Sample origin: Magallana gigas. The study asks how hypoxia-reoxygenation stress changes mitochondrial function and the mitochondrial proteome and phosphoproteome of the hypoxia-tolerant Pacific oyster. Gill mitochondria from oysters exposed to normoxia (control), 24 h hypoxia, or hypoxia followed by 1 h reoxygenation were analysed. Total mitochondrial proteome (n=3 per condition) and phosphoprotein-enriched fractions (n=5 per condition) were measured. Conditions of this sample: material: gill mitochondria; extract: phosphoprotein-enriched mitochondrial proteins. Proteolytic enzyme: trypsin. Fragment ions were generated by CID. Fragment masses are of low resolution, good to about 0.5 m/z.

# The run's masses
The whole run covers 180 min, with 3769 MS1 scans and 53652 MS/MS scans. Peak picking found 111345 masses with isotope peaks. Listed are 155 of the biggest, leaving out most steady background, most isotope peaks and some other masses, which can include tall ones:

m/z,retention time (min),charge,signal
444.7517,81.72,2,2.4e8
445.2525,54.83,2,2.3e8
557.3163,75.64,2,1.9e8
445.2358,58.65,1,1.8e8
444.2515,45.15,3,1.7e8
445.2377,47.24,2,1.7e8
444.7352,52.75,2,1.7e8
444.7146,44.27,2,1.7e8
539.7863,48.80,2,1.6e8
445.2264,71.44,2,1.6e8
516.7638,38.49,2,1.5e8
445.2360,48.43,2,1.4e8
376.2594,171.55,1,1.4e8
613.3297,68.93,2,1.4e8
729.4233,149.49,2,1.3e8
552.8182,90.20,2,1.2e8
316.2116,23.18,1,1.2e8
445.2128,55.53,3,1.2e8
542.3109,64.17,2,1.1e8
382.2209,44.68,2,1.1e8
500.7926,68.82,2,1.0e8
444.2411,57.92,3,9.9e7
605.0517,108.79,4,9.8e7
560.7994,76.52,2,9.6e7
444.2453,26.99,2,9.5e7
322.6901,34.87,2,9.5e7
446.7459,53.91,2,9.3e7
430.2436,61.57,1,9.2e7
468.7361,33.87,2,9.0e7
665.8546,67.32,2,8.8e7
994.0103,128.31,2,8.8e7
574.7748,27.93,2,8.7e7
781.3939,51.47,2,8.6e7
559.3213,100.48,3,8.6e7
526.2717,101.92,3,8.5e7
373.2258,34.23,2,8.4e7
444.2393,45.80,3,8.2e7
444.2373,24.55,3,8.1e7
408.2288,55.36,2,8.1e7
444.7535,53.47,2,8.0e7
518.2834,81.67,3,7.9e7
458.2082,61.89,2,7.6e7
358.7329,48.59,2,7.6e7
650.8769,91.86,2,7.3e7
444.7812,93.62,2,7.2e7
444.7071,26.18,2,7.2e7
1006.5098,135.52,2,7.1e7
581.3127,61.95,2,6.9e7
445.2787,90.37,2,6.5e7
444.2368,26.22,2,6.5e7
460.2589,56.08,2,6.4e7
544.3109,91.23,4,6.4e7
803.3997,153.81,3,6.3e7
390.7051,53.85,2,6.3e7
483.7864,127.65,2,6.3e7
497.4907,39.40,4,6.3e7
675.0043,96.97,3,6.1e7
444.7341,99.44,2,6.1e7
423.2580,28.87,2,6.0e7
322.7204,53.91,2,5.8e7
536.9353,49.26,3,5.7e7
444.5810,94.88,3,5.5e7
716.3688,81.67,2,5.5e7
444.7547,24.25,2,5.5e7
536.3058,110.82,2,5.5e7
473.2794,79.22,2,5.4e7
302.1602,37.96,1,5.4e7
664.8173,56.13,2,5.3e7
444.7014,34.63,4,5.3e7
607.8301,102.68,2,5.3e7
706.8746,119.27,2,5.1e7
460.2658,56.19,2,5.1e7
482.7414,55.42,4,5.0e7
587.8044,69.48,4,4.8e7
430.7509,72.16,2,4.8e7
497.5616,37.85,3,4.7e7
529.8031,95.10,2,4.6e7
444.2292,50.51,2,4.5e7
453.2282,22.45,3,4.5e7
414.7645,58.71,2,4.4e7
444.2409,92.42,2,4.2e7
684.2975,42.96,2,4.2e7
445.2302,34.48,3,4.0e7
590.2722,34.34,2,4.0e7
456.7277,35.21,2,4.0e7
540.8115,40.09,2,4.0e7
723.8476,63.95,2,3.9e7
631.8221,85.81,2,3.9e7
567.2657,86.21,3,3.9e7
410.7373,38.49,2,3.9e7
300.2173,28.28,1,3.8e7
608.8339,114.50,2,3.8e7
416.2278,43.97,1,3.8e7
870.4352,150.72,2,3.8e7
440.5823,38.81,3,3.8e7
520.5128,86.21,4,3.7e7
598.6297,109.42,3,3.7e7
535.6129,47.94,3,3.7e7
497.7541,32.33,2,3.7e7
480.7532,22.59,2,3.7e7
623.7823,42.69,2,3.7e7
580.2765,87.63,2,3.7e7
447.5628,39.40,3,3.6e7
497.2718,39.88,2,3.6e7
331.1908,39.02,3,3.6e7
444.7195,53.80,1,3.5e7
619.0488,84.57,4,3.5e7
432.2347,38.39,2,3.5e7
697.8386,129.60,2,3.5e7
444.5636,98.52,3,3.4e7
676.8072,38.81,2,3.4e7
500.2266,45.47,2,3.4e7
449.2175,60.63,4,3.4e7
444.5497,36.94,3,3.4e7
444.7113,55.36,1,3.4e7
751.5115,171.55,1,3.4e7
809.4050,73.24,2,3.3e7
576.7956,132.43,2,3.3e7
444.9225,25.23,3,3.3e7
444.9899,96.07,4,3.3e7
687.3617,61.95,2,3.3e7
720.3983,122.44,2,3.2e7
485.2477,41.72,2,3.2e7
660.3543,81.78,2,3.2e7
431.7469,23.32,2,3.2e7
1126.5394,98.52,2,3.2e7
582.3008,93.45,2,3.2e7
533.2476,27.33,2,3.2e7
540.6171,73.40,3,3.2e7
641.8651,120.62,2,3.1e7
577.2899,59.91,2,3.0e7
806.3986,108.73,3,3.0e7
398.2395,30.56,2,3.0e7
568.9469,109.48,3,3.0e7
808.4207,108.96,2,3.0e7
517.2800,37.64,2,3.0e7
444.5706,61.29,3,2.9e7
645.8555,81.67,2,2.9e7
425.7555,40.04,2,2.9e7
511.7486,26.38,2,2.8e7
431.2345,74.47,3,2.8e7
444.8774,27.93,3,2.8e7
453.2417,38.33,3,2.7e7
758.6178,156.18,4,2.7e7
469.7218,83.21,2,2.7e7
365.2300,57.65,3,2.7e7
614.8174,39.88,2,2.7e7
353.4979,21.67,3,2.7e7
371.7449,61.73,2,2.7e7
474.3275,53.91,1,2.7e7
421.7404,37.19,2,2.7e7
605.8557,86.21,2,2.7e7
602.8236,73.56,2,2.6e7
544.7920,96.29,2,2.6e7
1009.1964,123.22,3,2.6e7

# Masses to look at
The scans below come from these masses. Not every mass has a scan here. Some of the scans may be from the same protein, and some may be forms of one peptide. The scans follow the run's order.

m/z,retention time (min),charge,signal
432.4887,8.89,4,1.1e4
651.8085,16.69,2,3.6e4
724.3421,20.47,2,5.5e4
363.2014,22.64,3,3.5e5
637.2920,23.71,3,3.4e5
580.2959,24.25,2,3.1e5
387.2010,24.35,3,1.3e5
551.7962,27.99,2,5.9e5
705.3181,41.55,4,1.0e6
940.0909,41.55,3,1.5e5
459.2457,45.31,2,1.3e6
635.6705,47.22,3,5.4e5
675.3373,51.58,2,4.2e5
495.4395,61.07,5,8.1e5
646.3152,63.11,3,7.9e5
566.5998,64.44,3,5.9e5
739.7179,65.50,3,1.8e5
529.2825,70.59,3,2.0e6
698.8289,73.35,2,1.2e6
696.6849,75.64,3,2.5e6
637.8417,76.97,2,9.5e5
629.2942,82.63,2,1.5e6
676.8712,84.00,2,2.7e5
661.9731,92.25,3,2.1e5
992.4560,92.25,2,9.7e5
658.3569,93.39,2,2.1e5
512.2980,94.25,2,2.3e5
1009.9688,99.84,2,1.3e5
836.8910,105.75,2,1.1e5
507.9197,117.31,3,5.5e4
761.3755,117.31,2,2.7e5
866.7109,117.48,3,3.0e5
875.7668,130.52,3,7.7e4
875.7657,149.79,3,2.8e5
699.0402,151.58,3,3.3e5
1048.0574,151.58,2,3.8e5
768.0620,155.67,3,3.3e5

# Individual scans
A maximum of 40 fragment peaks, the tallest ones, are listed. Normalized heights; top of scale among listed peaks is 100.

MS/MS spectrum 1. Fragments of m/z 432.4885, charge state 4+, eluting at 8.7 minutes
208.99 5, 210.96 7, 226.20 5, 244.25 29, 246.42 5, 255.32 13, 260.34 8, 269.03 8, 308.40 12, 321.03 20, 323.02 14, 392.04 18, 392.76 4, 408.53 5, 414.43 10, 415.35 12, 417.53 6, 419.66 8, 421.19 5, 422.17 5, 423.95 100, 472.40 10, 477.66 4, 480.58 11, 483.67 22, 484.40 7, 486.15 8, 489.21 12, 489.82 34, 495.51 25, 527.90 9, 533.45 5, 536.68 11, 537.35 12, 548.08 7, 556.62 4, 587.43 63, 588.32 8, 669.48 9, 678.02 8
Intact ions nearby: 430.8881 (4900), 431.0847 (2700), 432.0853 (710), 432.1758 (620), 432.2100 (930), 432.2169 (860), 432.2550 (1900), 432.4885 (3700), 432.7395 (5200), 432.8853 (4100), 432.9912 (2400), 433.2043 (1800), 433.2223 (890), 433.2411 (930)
Proposed peptides: {"KKPTVTEQAENKEPK": "very strong, 99%"}
Peak identities: 244.25 = y2, 308.40 = y5++, 472.40 = y8++, 536.68 = y9++, 587.43 = y10++, 392.04 = y10+++, 392.76 = b7++, 678.02 = b12++, 495.51 = b13+++, 226.20 = y2-H2O

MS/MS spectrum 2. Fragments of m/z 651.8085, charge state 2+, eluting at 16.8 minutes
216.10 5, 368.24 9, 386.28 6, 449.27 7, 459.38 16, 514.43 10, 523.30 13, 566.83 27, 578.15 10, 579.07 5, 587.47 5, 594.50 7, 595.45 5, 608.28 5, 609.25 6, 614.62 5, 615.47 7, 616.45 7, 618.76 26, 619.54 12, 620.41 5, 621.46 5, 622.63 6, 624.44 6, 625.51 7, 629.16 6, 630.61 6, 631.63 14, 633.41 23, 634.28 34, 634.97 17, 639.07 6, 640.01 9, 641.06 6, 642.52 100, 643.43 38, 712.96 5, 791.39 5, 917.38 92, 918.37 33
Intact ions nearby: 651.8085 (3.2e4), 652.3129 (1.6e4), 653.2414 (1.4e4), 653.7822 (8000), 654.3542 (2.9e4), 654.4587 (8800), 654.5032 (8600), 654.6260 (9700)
Proposed peptides: {"GLSQPNQEC(pam)QK": "moderate, 70%"}
Peak identities: 449.27 = y3, 578.15 = y4, 917.38 = y7, 459.38 = y7++, 523.30 = y8++, 566.83 = y9++, 386.28 = b4, 514.43 = y8-H2O++, 368.24 = b4-H2O, 642.52 = precursor-H2O++, 579.07 = y4 isotope, 918.37 = y7 isotope

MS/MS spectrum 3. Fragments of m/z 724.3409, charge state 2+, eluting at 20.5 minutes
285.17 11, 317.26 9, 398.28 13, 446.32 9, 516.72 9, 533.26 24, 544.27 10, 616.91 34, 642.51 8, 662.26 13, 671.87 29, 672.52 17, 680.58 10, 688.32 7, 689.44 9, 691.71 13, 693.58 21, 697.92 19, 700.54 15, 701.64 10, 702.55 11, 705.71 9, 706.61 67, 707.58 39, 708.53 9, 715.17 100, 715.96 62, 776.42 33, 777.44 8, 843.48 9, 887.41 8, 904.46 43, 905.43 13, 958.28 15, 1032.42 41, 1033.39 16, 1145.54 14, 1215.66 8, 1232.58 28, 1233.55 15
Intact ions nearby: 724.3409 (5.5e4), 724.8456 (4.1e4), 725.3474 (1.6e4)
Proposed peptides: {"SQSLQQNESEAAR": "very strong, 99%"}
Peak identities: 317.26 = y3, 446.32 = y4, 533.26 = y5, 662.26 = y6, 776.42 = y7, 904.46 = y8, 1032.42 = y9, 516.72 = y9++, 1145.54 = y10, 1232.58 = y11, 616.91 = y11++, 544.27 = b5, 1215.66 = y11-NH3, 671.87 = y12-H2O++, 285.17 = b3-H2O, 398.28 = b4-H2O, 887.41 = y8-NH3 or a8, 715.17 = precursor-H2O++, 777.44 = y7 isotope, 905.43 = y8 isotope, 1033.39 = y9 isotope, 1233.55 = y11 isotope

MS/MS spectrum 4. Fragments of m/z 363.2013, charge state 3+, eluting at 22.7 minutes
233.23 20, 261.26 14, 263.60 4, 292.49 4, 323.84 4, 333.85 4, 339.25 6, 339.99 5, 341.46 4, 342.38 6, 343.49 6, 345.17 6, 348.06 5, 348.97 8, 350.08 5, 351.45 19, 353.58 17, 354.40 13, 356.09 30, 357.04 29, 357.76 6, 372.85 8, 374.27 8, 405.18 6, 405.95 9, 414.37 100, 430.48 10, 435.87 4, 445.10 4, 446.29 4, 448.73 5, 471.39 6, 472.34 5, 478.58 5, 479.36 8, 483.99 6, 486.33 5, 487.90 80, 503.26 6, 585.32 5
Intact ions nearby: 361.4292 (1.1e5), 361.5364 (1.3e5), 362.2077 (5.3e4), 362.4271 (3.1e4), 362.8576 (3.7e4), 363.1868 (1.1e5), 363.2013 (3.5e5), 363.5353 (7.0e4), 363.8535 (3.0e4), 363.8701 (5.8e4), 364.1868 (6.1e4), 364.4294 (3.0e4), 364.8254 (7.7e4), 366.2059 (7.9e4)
Proposed peptides: {"LFNQVHTTK": "very strong, 99%"}
Peak identities: 486.33 = y4, 414.37 = y7++, 487.90 = y8++, 261.26 = b2, 503.26 = b4, 233.23 = a2

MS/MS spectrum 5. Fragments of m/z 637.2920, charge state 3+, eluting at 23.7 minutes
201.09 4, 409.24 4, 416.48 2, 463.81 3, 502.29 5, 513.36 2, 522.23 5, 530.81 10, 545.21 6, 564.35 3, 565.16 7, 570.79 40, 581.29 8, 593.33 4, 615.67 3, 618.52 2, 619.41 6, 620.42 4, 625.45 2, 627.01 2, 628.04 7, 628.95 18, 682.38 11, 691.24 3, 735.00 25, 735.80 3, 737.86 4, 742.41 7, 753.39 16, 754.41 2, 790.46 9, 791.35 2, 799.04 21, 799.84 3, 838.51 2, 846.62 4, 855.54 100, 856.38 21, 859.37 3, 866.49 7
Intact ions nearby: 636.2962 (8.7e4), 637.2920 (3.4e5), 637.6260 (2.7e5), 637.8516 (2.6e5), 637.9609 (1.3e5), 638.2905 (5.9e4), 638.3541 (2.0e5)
Proposed peptides: {"TVLQSDSGASDSGDEEKGK": "strong, 90%"}
Peak identities: 691.24 = y14++, 735.00 = y15++, 799.04 = y16++, 855.54 = y17++, 570.79 = y17+++, 201.09 = b2, 859.37 = b9, 682.38 = y14-H2O++

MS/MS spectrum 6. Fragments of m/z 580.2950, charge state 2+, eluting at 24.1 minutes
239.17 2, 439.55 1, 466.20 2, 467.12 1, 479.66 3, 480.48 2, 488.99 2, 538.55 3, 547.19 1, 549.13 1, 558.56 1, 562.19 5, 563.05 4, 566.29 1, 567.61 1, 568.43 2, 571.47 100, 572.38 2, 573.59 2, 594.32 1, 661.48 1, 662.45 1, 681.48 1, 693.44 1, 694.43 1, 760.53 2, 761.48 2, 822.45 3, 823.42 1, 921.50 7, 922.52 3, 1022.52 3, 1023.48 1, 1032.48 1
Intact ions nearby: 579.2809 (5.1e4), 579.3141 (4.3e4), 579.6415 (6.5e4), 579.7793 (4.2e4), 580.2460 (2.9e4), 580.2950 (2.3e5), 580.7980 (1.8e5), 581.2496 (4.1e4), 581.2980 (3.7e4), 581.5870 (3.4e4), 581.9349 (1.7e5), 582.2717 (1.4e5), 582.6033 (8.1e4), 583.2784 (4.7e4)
Proposed peptides: {"HTVEVQYAGR": "very strong, 99%"}
Peak identities: 822.45 = y7, 921.50 = y8, 1022.52 = y9, 239.17 = b2, 566.29 = b5, 571.47 = precursor-H2O++, 823.42 = y7 isotope, 922.52 = y8 isotope, 1023.48 = y9 isotope

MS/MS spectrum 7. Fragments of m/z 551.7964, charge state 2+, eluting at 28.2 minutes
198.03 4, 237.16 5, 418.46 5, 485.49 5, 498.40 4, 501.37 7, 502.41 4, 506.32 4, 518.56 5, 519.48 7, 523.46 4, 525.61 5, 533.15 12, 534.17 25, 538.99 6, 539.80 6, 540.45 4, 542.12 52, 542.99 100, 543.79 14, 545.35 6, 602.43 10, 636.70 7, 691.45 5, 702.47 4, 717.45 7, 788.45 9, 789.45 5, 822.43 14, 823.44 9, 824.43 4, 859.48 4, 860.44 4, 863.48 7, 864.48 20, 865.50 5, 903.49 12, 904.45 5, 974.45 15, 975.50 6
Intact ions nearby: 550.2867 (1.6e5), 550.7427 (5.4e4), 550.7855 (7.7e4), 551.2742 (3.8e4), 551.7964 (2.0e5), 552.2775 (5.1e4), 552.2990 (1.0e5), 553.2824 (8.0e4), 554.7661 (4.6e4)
Proposed peptides: {"KADADINLSR": "very strong, 99%"}
Peak identities: 602.43 = y5, 717.45 = y6, 788.45 = y7, 903.49 = y8, 974.45 = y9, 501.37 = b5, 542.99 = precursor-H2O++, 789.45 = y7 isotope, 904.45 = y8 isotope, 975.50 = y9 isotope

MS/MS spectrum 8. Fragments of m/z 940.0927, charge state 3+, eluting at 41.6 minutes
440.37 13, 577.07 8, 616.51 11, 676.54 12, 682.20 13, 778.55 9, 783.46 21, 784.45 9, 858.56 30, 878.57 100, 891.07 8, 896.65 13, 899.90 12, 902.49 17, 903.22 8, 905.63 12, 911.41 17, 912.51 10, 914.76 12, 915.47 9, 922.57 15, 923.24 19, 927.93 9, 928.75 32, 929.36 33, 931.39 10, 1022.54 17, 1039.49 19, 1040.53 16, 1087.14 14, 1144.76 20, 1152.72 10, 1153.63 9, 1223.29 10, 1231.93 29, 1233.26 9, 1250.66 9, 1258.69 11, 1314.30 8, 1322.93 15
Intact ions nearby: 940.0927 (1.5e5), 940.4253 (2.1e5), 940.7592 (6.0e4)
Proposed peptides: {"NNQC(pam)DESKNEYAAQLQQTNQHQR": "strong, 85%"}
Peak identities: 440.37 = y3, 783.46 = y6, 911.41 = y7, 1039.49 = y8, 1152.72 = y9, 577.07 = y9++, 676.54 = y11++, 1087.14 = y18++, 1144.76 = y19++, 1231.93 = y20++, 1258.69 = b21++, 1322.93 = b22++, 682.20 = y5 or y17+++, 1022.54 = y17++ or y8-NH3, 784.45 = y6 isotope, 912.51 = y7 isotope, 1040.53 = y8 isotope, 1153.63 = y9 isotope

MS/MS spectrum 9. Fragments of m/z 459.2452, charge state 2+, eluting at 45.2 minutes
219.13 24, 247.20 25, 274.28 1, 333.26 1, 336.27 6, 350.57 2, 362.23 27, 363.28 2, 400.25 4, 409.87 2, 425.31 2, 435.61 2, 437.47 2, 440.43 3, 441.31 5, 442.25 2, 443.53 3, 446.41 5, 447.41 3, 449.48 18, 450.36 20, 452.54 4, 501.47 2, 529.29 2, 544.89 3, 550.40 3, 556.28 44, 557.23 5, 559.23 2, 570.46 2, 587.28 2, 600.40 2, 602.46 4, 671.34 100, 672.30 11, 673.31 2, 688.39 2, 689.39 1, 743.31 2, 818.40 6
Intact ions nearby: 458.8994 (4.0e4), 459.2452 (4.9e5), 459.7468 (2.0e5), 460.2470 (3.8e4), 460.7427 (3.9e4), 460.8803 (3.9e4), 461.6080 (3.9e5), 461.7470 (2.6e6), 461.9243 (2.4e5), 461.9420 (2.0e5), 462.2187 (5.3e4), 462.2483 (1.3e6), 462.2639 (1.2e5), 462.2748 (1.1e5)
Proposed peptides: {"VFDPNAVR": "very strong, 99%"}
Peak identities: 556.28 = y5, 671.34 = y6, 336.27 = y6++, 818.40 = y7, 409.87 = y7++, 247.20 = b2, 362.23 = b3, 219.13 = a2, 450.36 = precursor-H2O++, 363.28 = b3 isotope, 557.23 = y5 isotope, 672.30 = y6 isotope

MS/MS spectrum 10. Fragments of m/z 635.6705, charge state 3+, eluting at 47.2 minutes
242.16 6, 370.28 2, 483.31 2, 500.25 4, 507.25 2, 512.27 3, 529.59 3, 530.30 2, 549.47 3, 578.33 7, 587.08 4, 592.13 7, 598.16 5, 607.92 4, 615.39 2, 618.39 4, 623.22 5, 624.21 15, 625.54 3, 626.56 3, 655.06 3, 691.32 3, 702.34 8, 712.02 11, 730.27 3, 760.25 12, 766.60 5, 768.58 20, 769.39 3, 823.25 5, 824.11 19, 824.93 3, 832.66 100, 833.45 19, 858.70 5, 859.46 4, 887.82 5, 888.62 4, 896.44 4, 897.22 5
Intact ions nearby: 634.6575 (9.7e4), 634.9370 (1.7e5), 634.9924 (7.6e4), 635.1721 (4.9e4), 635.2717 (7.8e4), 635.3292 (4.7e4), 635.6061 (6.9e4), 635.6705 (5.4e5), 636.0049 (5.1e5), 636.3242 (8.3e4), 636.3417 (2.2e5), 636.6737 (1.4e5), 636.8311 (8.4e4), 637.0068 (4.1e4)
Proposed peptides: {"IQQINSGEKTDLASSVSK": "very strong, 99%"}
Peak identities: 507.25 = y5, 578.33 = y6, 655.06 = y13++, 712.02 = y14++, 768.58 = y15++, 832.66 = y16++, 896.44 = y17++, 242.16 = b2, 370.28 = b3, 483.31 = b4, 607.92 = b11++, 760.25 = y15-NH3++

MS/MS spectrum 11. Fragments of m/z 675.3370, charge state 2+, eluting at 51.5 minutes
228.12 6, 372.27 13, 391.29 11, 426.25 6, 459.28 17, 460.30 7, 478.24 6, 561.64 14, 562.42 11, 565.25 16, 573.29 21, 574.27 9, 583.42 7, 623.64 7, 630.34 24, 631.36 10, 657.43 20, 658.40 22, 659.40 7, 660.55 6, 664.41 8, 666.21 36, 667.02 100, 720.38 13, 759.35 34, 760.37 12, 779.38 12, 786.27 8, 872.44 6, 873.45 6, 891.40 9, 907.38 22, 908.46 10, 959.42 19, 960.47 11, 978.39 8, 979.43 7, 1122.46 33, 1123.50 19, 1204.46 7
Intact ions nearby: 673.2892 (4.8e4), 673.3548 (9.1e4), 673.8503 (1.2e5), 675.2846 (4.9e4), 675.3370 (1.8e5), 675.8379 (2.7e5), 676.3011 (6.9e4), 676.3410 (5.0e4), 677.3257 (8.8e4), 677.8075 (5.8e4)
Proposed peptides: {"NIYSIEGNSPQK": "very strong, 99%"}
Peak identities: 372.27 = y3, 459.28 = y4, 630.34 = y6, 759.35 = y7, 872.44 = y8, 959.42 = y9, 1122.46 = y10, 561.64 = y10++, 228.12 = b2, 391.29 = b3, 478.24 = b4, 720.38 = b6, 891.40 = b8, 978.39 = b9, 573.29 = y5 or b5-H2O, 666.21 = precursor-H2O++, 631.36 = y6 isotope, 1123.50 = y10 isotope

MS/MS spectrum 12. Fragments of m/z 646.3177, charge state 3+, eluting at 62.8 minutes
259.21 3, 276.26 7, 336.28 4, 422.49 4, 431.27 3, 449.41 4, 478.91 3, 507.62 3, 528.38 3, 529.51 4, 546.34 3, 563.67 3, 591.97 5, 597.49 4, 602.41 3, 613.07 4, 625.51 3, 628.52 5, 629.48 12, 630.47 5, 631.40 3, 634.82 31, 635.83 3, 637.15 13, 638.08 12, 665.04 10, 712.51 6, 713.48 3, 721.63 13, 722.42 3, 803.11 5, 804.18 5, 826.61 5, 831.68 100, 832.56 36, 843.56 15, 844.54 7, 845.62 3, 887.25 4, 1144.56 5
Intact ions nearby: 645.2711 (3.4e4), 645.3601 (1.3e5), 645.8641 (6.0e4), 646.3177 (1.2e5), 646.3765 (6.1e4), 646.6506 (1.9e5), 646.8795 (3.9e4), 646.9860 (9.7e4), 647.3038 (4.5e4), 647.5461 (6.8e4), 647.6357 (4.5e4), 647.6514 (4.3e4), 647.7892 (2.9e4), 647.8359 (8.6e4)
Proposed peptides: {"FQGYLANMDGKPSPAGQR": "very strong, 99%"}
Peak identities: 431.27 = y4, 528.38 = y5, 449.41 = y9++, 629.48 = y12++, 665.04 = y13++, 721.63 = y14++, 803.11 = y15++, 831.68 = y16++, 276.26 = b2, 259.21 = b2-NH3

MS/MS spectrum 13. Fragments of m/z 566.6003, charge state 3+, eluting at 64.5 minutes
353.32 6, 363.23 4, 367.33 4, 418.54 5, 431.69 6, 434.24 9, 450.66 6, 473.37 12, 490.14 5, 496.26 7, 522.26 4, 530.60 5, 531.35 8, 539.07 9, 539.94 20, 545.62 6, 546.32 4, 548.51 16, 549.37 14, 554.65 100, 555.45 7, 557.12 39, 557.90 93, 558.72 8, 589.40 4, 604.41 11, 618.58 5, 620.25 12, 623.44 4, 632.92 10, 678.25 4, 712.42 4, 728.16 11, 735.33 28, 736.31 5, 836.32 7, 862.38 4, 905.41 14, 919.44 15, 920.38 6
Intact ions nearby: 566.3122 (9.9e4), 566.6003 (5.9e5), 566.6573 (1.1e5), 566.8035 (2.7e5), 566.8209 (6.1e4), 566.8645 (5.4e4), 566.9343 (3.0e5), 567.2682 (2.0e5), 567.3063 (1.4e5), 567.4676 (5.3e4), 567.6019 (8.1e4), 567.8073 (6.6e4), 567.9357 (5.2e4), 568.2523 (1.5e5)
Proposed peptides: {"KGTVNNFTTDWSDGR": "strong, 90%"}
Peak identities: 434.24 = y4, 620.25 = y5, 735.33 = y6, 836.32 = y7, 862.38 = b8, 431.69 = b8++, 539.94 = b10++, 632.92 = b11++, 919.44 = y8-H2O, 473.37 = b9-H2O++, 736.31 = y6 isotope

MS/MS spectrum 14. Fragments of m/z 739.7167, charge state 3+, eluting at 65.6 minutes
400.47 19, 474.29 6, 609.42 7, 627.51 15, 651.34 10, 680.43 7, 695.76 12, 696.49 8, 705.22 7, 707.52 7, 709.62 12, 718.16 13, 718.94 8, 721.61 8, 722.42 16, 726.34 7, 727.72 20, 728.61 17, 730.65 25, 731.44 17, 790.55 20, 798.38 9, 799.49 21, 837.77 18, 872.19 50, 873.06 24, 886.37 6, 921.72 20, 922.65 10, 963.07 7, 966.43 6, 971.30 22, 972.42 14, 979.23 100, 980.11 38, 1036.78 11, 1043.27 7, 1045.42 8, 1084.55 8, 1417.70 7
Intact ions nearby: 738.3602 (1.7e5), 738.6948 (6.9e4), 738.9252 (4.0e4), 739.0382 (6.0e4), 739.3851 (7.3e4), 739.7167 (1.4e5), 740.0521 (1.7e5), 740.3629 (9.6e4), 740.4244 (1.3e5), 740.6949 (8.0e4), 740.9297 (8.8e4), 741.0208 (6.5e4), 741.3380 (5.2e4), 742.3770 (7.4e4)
Proposed peptides: {"MKDVYVNNPALGDPNALEKK picked at isotope +1": "strong, 90%"}
Peak identities: 799.49 = y7, 400.47 = y7++, 1084.55 = y10, 790.55 = y15++, 872.19 = y16++, 921.72 = y17++, 979.23 = y18++, 1043.27 = y19++, 695.76 = y19+++, 474.29 = b4, 1417.70 = b13, 709.62 = b13++, 971.30 = y9 or b18++

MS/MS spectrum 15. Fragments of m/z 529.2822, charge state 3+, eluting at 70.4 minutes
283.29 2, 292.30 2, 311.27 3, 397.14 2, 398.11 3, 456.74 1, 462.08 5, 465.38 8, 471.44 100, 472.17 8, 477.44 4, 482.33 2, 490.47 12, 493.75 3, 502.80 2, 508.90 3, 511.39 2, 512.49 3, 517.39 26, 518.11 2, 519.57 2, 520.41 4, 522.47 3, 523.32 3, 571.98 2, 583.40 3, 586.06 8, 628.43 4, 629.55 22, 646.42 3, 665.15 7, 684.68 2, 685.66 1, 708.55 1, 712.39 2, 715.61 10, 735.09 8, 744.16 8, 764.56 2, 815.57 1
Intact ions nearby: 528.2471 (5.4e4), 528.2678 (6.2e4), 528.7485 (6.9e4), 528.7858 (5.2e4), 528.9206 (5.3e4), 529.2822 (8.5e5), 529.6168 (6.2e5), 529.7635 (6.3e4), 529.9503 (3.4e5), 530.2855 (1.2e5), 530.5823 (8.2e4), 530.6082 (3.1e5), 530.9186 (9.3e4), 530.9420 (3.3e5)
Proposed peptides: {"VGTASFTPLETGIHR": "very strong, 99%"}
Peak identities: 583.40 = y5, 292.30 = y5++, 712.39 = y6, 512.49 = y9++, 586.06 = y10++, 629.55 = y11++, 665.15 = y12++, 715.61 = y13++, 744.16 = y14++, 465.38 = y4-NH3, 735.09 = y14-H2O++, 490.47 = y14-H2O+++, 398.11 = b5-H2O, 646.42 = b7-H2O, 471.44 = y13-H2O+++ or b14+++

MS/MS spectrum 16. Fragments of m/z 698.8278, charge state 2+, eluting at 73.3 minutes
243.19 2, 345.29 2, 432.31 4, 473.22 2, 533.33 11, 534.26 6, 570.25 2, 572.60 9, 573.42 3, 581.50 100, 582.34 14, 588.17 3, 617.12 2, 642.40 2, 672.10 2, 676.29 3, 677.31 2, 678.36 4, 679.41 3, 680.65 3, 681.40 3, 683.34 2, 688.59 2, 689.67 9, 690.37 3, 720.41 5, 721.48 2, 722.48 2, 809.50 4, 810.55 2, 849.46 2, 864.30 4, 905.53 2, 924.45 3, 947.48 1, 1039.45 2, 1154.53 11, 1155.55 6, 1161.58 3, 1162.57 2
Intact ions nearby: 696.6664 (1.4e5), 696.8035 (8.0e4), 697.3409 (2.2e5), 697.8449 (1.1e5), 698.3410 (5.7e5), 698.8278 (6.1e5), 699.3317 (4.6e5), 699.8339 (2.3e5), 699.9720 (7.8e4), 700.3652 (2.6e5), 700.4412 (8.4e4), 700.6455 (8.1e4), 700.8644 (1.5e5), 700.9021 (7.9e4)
Proposed peptides: {"IEDDDLYTSAVR": "strong, 90%"}
Peak identities: 345.29 = y3, 432.31 = y4, 533.33 = y5, 809.50 = y7, 924.45 = y8, 1039.45 = y9, 1154.53 = y10, 243.19 = b2, 473.22 = b4, 588.17 = b5, 864.30 = b7, 678.36 = y6-H2O, 570.25 = b5-H2O, 683.34 = b6-H2O, 947.48 = b8-H2O, 689.67 = precursor-H2O++, 810.55 = y7 isotope, 1155.55 = y10 isotope

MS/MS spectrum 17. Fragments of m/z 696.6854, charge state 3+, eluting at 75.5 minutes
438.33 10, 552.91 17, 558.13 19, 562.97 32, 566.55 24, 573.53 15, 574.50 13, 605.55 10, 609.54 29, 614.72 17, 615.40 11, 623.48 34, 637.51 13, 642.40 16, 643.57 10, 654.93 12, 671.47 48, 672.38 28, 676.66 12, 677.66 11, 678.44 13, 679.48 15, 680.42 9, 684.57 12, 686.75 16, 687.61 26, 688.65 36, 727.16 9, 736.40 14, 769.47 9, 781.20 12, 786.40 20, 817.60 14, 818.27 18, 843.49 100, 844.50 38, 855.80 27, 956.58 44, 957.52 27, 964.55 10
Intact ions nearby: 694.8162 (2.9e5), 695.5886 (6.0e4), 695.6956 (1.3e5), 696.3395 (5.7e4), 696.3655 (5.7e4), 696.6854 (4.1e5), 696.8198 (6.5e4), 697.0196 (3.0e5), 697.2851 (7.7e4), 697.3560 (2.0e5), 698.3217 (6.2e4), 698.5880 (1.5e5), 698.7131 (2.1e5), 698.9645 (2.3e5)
Proposed peptides: {"MKDVYVNNPALGDPNALEK": "strong, 90%"}
Peak identities: 671.47 = y6, 786.40 = y7, 843.49 = y8, 956.58 = y9, 562.97 = y11++, 637.51 = b5, 736.40 = b6, 964.55 = b8, 623.48 = b11++, 769.47 = y7-NH3, 672.38 = y6 isotope, 844.50 = y8 isotope, 957.52 = y9 isotope

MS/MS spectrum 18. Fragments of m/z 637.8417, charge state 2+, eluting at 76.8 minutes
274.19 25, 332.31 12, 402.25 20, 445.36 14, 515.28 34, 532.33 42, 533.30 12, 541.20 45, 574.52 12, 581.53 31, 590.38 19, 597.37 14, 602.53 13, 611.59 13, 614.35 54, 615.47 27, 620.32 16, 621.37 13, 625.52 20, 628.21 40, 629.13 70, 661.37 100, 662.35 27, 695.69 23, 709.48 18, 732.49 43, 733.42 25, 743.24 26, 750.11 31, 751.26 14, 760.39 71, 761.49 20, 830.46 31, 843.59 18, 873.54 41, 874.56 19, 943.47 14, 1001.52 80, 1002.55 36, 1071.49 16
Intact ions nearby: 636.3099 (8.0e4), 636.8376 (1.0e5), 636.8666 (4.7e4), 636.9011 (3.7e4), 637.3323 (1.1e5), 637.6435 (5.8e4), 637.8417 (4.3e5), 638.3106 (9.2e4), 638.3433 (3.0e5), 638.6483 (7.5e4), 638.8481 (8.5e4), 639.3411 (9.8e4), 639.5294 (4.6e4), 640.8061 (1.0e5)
Proposed peptides: {"LC(cam)QLVESLQGK": "very strong, 99%"}
Peak identities: 332.31 = y3, 445.36 = y4, 532.33 = y5, 661.37 = y6, 760.39 = y7, 873.54 = y8, 1001.52 = y9, 581.53 = y10++, 274.19 = b2, 402.25 = b3, 515.28 = b4, 614.35 = b5, 830.46 = b7, 943.47 = b8, 1071.49 = b9, 597.37 = b5-NH3, 629.13 = precursor-H2O++, 533.30 = y5 isotope, 615.47 = b5 isotope, 662.35 = y6 isotope, 761.49 = y7 isotope, 874.56 = y8 isotope, 1002.55 = y9 isotope

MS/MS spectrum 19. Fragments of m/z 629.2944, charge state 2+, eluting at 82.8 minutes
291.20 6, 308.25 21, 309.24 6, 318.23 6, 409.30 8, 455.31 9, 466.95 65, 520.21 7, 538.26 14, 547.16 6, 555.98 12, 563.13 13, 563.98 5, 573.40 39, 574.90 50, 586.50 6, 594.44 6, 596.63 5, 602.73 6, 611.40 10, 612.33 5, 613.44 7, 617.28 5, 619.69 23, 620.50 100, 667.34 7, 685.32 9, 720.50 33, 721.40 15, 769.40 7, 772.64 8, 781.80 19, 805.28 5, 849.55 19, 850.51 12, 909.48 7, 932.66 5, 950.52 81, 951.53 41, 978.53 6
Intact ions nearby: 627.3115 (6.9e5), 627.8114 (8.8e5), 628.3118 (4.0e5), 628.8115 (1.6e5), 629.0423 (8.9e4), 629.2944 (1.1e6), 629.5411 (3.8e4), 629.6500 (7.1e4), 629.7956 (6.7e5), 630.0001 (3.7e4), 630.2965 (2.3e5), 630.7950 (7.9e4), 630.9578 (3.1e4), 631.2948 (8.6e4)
Proposed peptides: {"FC(cam)TEFPSELK": "very strong, 99%"}
Peak identities: 573.40 = y5, 720.50 = y6, 849.55 = y7, 950.52 = y8, 555.98 = y9++, 308.25 = b2, 409.30 = b3, 538.26 = b4, 685.32 = b5, 932.66 = y8-H2O, 466.95 = y8-H2O++, 291.20 = b2-NH3, 520.21 = b4-H2O, 667.34 = b5-H2O, 620.50 = precursor-H2O++, 721.40 = y6 isotope, 850.51 = y7 isotope, 951.53 = y8 isotope

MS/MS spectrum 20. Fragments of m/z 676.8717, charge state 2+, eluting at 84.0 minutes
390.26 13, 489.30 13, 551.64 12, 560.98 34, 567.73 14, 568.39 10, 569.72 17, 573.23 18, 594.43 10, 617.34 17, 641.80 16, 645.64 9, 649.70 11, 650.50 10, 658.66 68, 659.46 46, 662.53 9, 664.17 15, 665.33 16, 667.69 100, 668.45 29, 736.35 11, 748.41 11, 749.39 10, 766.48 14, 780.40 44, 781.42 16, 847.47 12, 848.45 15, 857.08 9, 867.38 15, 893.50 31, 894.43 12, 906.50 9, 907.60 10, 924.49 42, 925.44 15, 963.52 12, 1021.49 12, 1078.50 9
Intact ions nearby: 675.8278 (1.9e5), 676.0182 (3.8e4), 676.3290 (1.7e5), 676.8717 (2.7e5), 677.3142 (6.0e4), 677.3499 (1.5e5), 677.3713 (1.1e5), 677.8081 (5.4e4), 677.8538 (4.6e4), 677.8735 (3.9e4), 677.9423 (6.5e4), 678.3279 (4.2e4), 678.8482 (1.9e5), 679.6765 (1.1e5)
Proposed peptides: {"LTTLGTTDLYVR": "strong, 90%"}
Peak identities: 665.33 = y5, 766.48 = y6, 867.38 = y7, 924.49 = y8, 748.41 = y6-H2O, 906.50 = y8-H2O, 560.98 = y10-H2O++, 667.69 = precursor-H2O++, 925.44 = y8 isotope

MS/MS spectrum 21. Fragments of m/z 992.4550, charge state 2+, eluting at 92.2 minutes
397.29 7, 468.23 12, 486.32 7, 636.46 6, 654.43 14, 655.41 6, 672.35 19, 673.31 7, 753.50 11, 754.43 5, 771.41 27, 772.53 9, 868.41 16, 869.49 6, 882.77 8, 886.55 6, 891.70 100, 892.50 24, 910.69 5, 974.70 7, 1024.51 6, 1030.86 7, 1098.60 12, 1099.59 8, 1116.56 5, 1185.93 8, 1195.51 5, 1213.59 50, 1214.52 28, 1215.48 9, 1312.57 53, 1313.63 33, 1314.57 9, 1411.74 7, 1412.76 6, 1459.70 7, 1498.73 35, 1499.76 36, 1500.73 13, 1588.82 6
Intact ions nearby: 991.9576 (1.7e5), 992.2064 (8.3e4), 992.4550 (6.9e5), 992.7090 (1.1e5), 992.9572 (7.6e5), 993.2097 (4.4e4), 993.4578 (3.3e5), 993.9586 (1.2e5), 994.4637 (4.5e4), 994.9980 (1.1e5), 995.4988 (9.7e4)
Proposed peptides: {"SDPSVSVVDTEDDIQSYK": "very strong, 99%"}
Peak identities: 397.29 = y3, 868.41 = y7, 1098.60 = y9, 1213.59 = y10, 1312.57 = y11, 1411.74 = y12, 1498.73 = y13, 891.70 = y16++, 486.32 = b5, 672.35 = b7, 771.41 = b8, 886.55 = b9, 1116.56 = b11, 1459.70 = b14, 1195.51 = y10-H2O, 468.23 = b5-H2O, 654.43 = b7-H2O, 753.50 = y6 or b8-H2O, 655.41 = b7-H2O isotope, 673.31 = b7 isotope, 772.53 = b8 isotope, 869.49 = y7 isotope, 1099.59 = y9 isotope, 1214.52 = y10 isotope, 1313.63 = y11 isotope, 1412.76 = y12 isotope, 1499.76 = y13 isotope

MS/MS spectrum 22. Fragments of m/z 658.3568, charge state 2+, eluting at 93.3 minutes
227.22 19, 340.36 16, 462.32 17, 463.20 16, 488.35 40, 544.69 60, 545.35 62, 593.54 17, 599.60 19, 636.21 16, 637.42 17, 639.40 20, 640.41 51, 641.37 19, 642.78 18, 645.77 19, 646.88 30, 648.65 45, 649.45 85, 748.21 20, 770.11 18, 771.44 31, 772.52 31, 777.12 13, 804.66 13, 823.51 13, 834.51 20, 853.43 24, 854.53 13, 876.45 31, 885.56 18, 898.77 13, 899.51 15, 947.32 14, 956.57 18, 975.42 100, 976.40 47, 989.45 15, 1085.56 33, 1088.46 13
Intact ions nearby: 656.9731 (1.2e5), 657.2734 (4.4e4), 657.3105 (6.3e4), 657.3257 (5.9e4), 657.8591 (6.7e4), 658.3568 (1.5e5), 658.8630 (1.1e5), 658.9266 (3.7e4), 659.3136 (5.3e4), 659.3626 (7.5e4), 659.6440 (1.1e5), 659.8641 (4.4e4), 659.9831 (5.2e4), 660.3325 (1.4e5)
Proposed peptides: {"TEEALNIGLIDK": "very strong, 99%"}
Peak identities: 488.35 = y4, 545.35 = y5, 772.52 = y7, 885.56 = y8, 956.57 = y9, 1085.56 = y10, 771.44 = b7, 640.41 = b6-H2O or y6-H2O, 649.45 = precursor-H2O++

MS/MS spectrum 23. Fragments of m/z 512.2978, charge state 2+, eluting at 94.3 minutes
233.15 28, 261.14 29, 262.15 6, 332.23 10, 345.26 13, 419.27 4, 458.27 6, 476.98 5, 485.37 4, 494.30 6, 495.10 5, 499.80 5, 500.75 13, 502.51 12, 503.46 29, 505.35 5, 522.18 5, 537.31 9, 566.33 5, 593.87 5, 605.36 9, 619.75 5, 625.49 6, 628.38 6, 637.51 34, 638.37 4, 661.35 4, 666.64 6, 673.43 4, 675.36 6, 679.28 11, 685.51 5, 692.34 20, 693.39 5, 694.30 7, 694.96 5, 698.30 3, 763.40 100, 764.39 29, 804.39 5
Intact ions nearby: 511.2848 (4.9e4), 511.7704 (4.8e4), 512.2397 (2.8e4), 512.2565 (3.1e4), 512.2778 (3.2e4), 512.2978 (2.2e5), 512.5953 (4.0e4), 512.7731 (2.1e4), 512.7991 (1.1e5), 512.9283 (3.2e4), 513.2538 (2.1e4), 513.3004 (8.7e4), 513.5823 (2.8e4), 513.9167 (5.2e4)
Proposed peptides: {"FLASFIPTK": "very strong, 99%"}
Peak identities: 345.26 = y3, 458.27 = y4, 605.36 = y5, 692.34 = y6, 763.40 = y7, 261.14 = b2, 332.23 = b3, 419.27 = b4, 566.33 = b5, 679.28 = b6, 675.36 = y6-NH3, 661.35 = b6-H2O, 233.15 = a2, 503.46 = precursor-H2O++, 693.39 = y6 isotope, 764.39 = y7 isotope

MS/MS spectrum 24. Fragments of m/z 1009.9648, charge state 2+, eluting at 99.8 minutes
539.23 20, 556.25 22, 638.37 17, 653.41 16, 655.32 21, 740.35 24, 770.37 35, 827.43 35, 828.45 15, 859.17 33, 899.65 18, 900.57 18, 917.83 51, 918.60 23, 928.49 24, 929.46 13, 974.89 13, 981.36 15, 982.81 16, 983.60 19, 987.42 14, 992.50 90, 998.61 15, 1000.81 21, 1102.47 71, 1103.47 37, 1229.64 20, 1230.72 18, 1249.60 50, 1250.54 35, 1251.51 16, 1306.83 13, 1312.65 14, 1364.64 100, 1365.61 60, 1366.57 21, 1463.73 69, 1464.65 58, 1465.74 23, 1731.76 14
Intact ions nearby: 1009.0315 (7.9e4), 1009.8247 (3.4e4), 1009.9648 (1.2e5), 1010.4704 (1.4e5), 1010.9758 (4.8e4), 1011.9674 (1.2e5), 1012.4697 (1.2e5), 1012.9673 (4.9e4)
Proposed peptides: {"SPSGNIVDFSSTSSYSDLR": "very strong, 99%"}
Peak identities: 653.41 = y5, 740.35 = y6, 827.43 = y7, 928.49 = y8, 1102.47 = y10, 1249.60 = y11, 1364.64 = y12, 1463.73 = y13, 917.83 = y17++, 556.25 = b6, 655.32 = b7, 770.37 = b8, 1731.76 = b17, 539.23 = b6-NH3, 638.37 = b7-NH3, 987.42 = b10-NH3, 1000.81 = precursor-H2O++, 828.45 = y7 isotope, 929.46 = y8 isotope, 1103.47 = y10 isotope, 1250.54 = y11 isotope, 1365.61 = y12 isotope, 1464.65 = y13 isotope

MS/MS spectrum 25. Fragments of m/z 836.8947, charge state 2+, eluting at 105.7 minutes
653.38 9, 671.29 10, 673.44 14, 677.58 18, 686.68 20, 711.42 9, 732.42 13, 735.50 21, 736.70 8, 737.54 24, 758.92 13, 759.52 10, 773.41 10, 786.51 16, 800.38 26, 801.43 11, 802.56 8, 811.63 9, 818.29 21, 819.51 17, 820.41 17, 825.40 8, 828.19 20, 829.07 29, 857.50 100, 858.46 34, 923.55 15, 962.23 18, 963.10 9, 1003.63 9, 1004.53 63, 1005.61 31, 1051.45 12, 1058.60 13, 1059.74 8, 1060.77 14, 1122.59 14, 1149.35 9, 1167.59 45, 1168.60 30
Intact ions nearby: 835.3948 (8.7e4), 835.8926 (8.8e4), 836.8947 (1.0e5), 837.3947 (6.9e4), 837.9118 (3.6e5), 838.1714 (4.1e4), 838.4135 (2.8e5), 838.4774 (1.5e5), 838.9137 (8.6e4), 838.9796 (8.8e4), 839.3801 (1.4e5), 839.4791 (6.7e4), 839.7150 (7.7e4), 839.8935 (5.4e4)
Proposed peptides: no confident match

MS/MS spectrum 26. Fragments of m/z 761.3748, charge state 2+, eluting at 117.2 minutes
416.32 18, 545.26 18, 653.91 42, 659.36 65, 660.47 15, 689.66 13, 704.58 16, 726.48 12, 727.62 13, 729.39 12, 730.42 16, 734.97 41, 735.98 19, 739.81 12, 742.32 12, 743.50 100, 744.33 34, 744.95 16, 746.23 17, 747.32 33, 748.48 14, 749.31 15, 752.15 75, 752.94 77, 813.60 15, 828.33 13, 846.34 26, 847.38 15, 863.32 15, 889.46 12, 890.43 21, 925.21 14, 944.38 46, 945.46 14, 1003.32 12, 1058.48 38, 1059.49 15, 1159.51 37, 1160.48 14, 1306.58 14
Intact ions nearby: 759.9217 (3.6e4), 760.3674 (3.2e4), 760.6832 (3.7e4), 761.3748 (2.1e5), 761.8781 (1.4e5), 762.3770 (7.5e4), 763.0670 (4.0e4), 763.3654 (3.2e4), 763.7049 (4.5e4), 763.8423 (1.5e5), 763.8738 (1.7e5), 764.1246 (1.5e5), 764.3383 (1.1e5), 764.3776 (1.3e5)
Proposed peptides: {"NTFTNWVNEQLR": "very strong, 99%"}
Peak identities: 416.32 = y3, 545.26 = y4, 659.36 = y5, 944.38 = y7, 1058.48 = y8, 1159.51 = y9, 1306.58 = y10, 653.91 = y10++, 704.58 = y11++, 863.32 = b7, 746.23 = b6-H2O, 846.34 = b7-NH3, 752.15 = precursor-H2O++, 660.47 = y5 isotope, 847.38 = b7-NH3 isotope, 945.46 = y7 isotope, 1059.49 = y8 isotope, 1160.48 = y9 isotope

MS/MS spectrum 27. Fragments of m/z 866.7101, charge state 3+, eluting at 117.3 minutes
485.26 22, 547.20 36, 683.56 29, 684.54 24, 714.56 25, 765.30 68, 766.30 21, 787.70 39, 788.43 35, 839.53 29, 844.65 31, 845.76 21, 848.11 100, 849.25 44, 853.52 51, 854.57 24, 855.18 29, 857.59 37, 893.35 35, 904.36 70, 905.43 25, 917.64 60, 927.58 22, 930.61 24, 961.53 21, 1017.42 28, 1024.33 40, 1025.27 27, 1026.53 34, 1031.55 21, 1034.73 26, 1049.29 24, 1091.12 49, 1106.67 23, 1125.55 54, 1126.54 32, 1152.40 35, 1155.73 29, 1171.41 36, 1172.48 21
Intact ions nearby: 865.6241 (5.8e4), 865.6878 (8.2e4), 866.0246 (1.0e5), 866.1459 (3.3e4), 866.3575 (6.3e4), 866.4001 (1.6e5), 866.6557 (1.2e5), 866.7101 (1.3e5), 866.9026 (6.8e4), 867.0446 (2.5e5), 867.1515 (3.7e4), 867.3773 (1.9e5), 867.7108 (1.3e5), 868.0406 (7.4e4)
Proposed peptides: {"DHYTQQMPAVFQQMQSMEENR": "strong, 90%"}
Peak identities: 547.20 = y4, 765.30 = y6, 893.35 = y7, 1024.33 = y8, 1152.40 = y9, 714.56 = y11++, 848.11 = y14++, 904.36 = b7, 1171.41 = b10, 787.70 = b13++, 853.52 = b14++, 917.64 = b15++, 1026.53 = b17++, 1091.12 = b18++, 1155.73 = b19++, 1017.42 = b17-H2O++, 766.30 = y6 isotope, 905.43 = b7 isotope, 1025.27 = y8 isotope, 1172.48 = b10 isotope

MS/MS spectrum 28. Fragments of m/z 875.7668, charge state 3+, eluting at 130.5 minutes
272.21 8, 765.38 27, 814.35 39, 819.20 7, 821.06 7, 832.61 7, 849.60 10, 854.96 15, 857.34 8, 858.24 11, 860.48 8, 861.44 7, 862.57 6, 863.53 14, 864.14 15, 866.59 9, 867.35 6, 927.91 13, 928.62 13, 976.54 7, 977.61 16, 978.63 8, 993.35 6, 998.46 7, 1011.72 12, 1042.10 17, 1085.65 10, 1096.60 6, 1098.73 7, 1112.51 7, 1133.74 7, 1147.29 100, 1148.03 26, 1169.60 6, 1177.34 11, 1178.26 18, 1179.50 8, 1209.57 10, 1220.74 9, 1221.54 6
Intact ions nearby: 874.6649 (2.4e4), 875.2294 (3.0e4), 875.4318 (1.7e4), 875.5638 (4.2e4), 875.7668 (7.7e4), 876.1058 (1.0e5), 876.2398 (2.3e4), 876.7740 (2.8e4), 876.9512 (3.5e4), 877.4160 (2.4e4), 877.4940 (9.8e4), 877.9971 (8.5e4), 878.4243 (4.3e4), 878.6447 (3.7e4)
Proposed peptides: {"ANFPLEVITSDYVTC(pam)GTSIRDPR": "very weak, 35%"}
Peak identities: 272.21 = y2, 821.06 = y14++, 927.91 = y16++, 977.61 = y17++, 1098.73 = y19++, 1147.29 = y20++, 765.38 = y20+++, 1220.74 = y21++, 814.35 = y21+++, 866.59 = b8-H2O, 1169.60 = b11-H2O, 976.54 = b18-H2O++, 1042.10 = y18++ or b19++

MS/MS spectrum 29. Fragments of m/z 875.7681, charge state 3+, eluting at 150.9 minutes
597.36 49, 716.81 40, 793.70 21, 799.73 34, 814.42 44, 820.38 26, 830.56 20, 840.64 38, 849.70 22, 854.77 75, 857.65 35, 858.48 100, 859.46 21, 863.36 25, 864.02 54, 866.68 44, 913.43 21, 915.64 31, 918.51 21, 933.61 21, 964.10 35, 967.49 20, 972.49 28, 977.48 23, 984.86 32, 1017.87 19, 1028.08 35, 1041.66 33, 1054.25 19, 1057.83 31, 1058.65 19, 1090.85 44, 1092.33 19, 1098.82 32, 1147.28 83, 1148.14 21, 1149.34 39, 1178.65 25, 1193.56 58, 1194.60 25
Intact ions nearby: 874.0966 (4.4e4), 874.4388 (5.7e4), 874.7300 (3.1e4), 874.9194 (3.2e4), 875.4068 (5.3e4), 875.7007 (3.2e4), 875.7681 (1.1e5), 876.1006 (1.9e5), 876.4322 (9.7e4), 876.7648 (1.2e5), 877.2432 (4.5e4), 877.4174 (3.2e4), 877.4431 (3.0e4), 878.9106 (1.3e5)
Proposed peptides: unidentified

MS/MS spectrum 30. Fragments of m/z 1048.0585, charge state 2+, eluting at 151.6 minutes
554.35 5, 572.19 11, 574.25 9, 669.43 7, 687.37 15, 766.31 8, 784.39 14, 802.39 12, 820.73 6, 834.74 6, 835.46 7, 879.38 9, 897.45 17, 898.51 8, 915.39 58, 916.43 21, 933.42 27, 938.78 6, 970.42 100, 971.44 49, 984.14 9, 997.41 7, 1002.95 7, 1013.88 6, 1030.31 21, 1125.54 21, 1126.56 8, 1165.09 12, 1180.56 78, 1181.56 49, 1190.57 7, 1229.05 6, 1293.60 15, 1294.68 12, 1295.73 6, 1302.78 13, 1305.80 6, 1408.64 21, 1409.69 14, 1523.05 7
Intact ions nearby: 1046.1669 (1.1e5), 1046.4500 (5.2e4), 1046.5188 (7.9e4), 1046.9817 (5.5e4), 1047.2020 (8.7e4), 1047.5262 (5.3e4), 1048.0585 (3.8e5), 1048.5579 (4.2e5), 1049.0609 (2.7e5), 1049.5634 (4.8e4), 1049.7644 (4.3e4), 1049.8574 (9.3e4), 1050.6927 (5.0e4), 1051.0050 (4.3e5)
Proposed peptides: {"(ac)-STPVFIDLPIPEQAQELR": "strong, 90%"}
Peak identities: 970.42 = y8, 1180.56 = y10, 1293.60 = y11, 1408.64 = y12, 834.74 = y14++, 933.42 = y16++, 574.25 = b5, 687.37 = b6, 802.39 = b7, 915.39 = b8, 1125.54 = b10, 669.43 = b6-H2O, 784.39 = b7-H2O, 897.45 = b8-H2O, 898.51 = b8-H2O isotope, 916.43 = b8 isotope, 971.44 = y8 isotope, 1126.56 = b10 isotope, 1181.56 = y10 isotope, 1294.68 = y11 isotope, 1409.69 = y12 isotope

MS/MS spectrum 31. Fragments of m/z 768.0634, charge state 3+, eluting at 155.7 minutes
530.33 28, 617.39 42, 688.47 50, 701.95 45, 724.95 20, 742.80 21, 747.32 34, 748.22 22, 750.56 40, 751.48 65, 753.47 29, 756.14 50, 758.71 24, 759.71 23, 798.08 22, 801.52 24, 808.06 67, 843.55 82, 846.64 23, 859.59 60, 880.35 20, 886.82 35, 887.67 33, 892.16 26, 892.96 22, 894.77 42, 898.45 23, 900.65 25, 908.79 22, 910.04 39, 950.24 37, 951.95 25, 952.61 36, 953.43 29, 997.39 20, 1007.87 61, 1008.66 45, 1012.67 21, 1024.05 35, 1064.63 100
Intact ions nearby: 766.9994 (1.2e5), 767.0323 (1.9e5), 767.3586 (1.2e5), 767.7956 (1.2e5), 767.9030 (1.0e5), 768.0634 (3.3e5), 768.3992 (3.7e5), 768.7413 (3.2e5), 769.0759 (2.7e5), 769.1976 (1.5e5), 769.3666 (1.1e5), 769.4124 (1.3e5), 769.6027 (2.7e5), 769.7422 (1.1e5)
Proposed peptides: {"VQDDEVGDGTTSVVVLASELLR": "weak, 60%"}
Peak identities: 530.33 = y4, 617.39 = y5, 688.47 = y6, 801.52 = y7, 900.65 = y8, 701.95 = b14++, 751.48 = b15++, 808.06 = b16++, 843.55 = b17++, 886.82 = b18++, 951.95 = b19++, 1007.87 = b20++, 1064.63 = b21++, 898.45 = b9-NH3

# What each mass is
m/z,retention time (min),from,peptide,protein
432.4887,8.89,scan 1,KKPTVTEQAENKEPK,AP-2 complex subunit alpha (K1QAB1)
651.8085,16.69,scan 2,GLSQPNQEC(pam)QK (uncertain),"AP-2 complex subunit alpha (K1QAB1), if the peptide is right"
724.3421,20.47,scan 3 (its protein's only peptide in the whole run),SQSLQQNESEAAR,E3 ubiquitin-protein ligase RNF34 (A0A8W8JUZ3) (rests on one peptide)
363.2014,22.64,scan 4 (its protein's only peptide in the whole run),LFNQVHTTK,COP9 signalosome complex subunit 5 (A0A8W8NYM8) (rests on one peptide)
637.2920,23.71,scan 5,TVLQSDSGASDSGDEEKGK,a variant or close relative of Serine incorporator (A0A8W8MRE0)
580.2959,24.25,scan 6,HTVEVQYAGR,Calponin-homology (CH) domain-containing protein (A0A8W8IQJ7)
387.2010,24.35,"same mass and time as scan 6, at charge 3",HTVEVQYAGR,Calponin-homology (CH) domain-containing protein (A0A8W8IQJ7)
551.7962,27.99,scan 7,KADADINLSR,Formin-binding protein 1-like protein (A0A8W8KZG0)
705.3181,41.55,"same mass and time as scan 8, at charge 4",NNQC(pam)DESKNEYAAQLQQTNQHQR,Formin-binding protein 1-like protein (A0A8W8KZG0)
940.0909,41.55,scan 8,NNQC(pam)DESKNEYAAQLQQTNQHQR,Formin-binding protein 1-like protein (A0A8W8KZG0)
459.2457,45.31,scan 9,VFDPNAVR,Calponin-homology (CH) domain-containing protein (A0A8W8IQJ7)
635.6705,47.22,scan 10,IQQINSGEKTDLASSVSK,Small ribosomal subunit protein mS35 mitochondrial conserved domain-containing protein (A0A8W8JKB5)
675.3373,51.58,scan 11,NIYSIEGNSPQK,Ig-like domain-containing protein (A0A8W8M8G3)
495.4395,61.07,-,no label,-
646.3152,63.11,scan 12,FQGYLANMDGKPSPAGQR,Formin-binding protein 1-like protein (A0A8W8KZG0)
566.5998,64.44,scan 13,KGTVNNFTTDWSDGR,Calponin-homology (CH) domain-containing protein (A0A8W8IQJ7)
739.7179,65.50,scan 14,MKDVYVNNPALGDPNALEKK picked at isotope +1,Formin-binding protein 1-like protein (A0A8W8KZG0)
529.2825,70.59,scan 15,VGTASFTPLETGIHR,Calponin-homology (CH) domain-containing protein (A0A8W8IQJ7)
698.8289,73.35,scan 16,IEDDDLYTSAVR,Calponin-homology (CH) domain-containing protein (A0A8W8IQJ7)
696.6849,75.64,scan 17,MKDVYVNNPALGDPNALEK,Formin-binding protein 1-like protein (A0A8W8KZG0)
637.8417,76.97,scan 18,LC(cam)QLVESLQGK,Calponin-homology (CH) domain-containing protein (A0A8W8IQJ7)
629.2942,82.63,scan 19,FC(cam)TEFPSELK,Small ribosomal subunit protein mS35 mitochondrial conserved domain-containing protein (A0A8W8JKB5)
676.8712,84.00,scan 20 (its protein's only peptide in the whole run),LTTLGTTDLYVR,Ficolin-2 (K1QDU2) (rests on one peptide)
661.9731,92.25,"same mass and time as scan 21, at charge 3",SDPSVSVVDTEDDIQSYK,Small ribosomal subunit protein mS35 mitochondrial conserved domain-containing protein (A0A8W8JKB5)
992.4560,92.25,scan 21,SDPSVSVVDTEDDIQSYK,Small ribosomal subunit protein mS35 mitochondrial conserved domain-containing protein (A0A8W8JKB5)
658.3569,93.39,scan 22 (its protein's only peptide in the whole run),TEEALNIGLIDK,"Enoyl-CoA delta isomerase 1, mitochondrial (K1Q3R9) (rests on one peptide)"
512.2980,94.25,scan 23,FLASFIPTK,Calponin-homology (CH) domain-containing protein (A0A8W8IQJ7)
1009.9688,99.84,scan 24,SPSGNIVDFSSTSSYSDLR,Calponin-homology (CH) domain-containing protein (A0A8W8IQJ7)
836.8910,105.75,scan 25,no label,-
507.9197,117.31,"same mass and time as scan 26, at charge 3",NTFTNWVNEQLR,Calponin-homology (CH) domain-containing protein (A0A8W8IQJ7)
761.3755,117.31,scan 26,NTFTNWVNEQLR,Calponin-homology (CH) domain-containing protein (A0A8W8IQJ7)
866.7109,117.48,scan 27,DHYTQQMPAVFQQMQSMEENR,Formin-binding protein 1-like protein (A0A8W8KZG0)
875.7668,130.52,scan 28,ANFPLEVITSDYVTC(pam)GTSIRDPR (only a guess),"Small ribosomal subunit protein mS35 mitochondrial conserved domain-containing protein (A0A8W8JKB5), if the peptide is right"
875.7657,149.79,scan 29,no label,-
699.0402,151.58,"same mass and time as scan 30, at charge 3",(ac)-STPVFIDLPIPEQAQELR,Eukaryotic translation initiation factor 3 subunit M (A0A8W8MYJ5)
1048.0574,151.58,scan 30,(ac)-STPVFIDLPIPEQAQELR,Eukaryotic translation initiation factor 3 subunit M (A0A8W8MYJ5)
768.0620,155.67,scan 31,VQDDEVGDGTTSVVVLASELLR (uncertain),"T-complex protein 1 subunit beta (A0A8W8JI02), if the peptide is right"

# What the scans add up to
- Scans 6, 9, 13, 15, 16, 18, 23, 24 and 26: 9 peptides of Calponin-homology (CH) domain-containing protein (A0A8W8IQJ7, Magallana gigas). These scans cover residues 30-41, 64-74, 260-274, 373-384, 404-418, 527-534, 764-772, 1422-1431 and 1482-1500 of its 1542 residues.
- Scans 7, 8, 12, 14, 17 and 27: 6 peptides of Formin-binding protein 1-like protein (A0A8W8KZG0, Magallana gigas). These scans cover residues 156-165, 179-222, 385-404 and 422-439 of its 596 residues.
- Scans 10, 19 and 21: 3 peptides of Small ribosomal subunit protein mS35 mitochondrial conserved domain-containing protein (A0A8W8JKB5, Magallana gigas). These scans cover residues 146-155 and 286-321 of its 350 residues. Scan 28 may belong here too.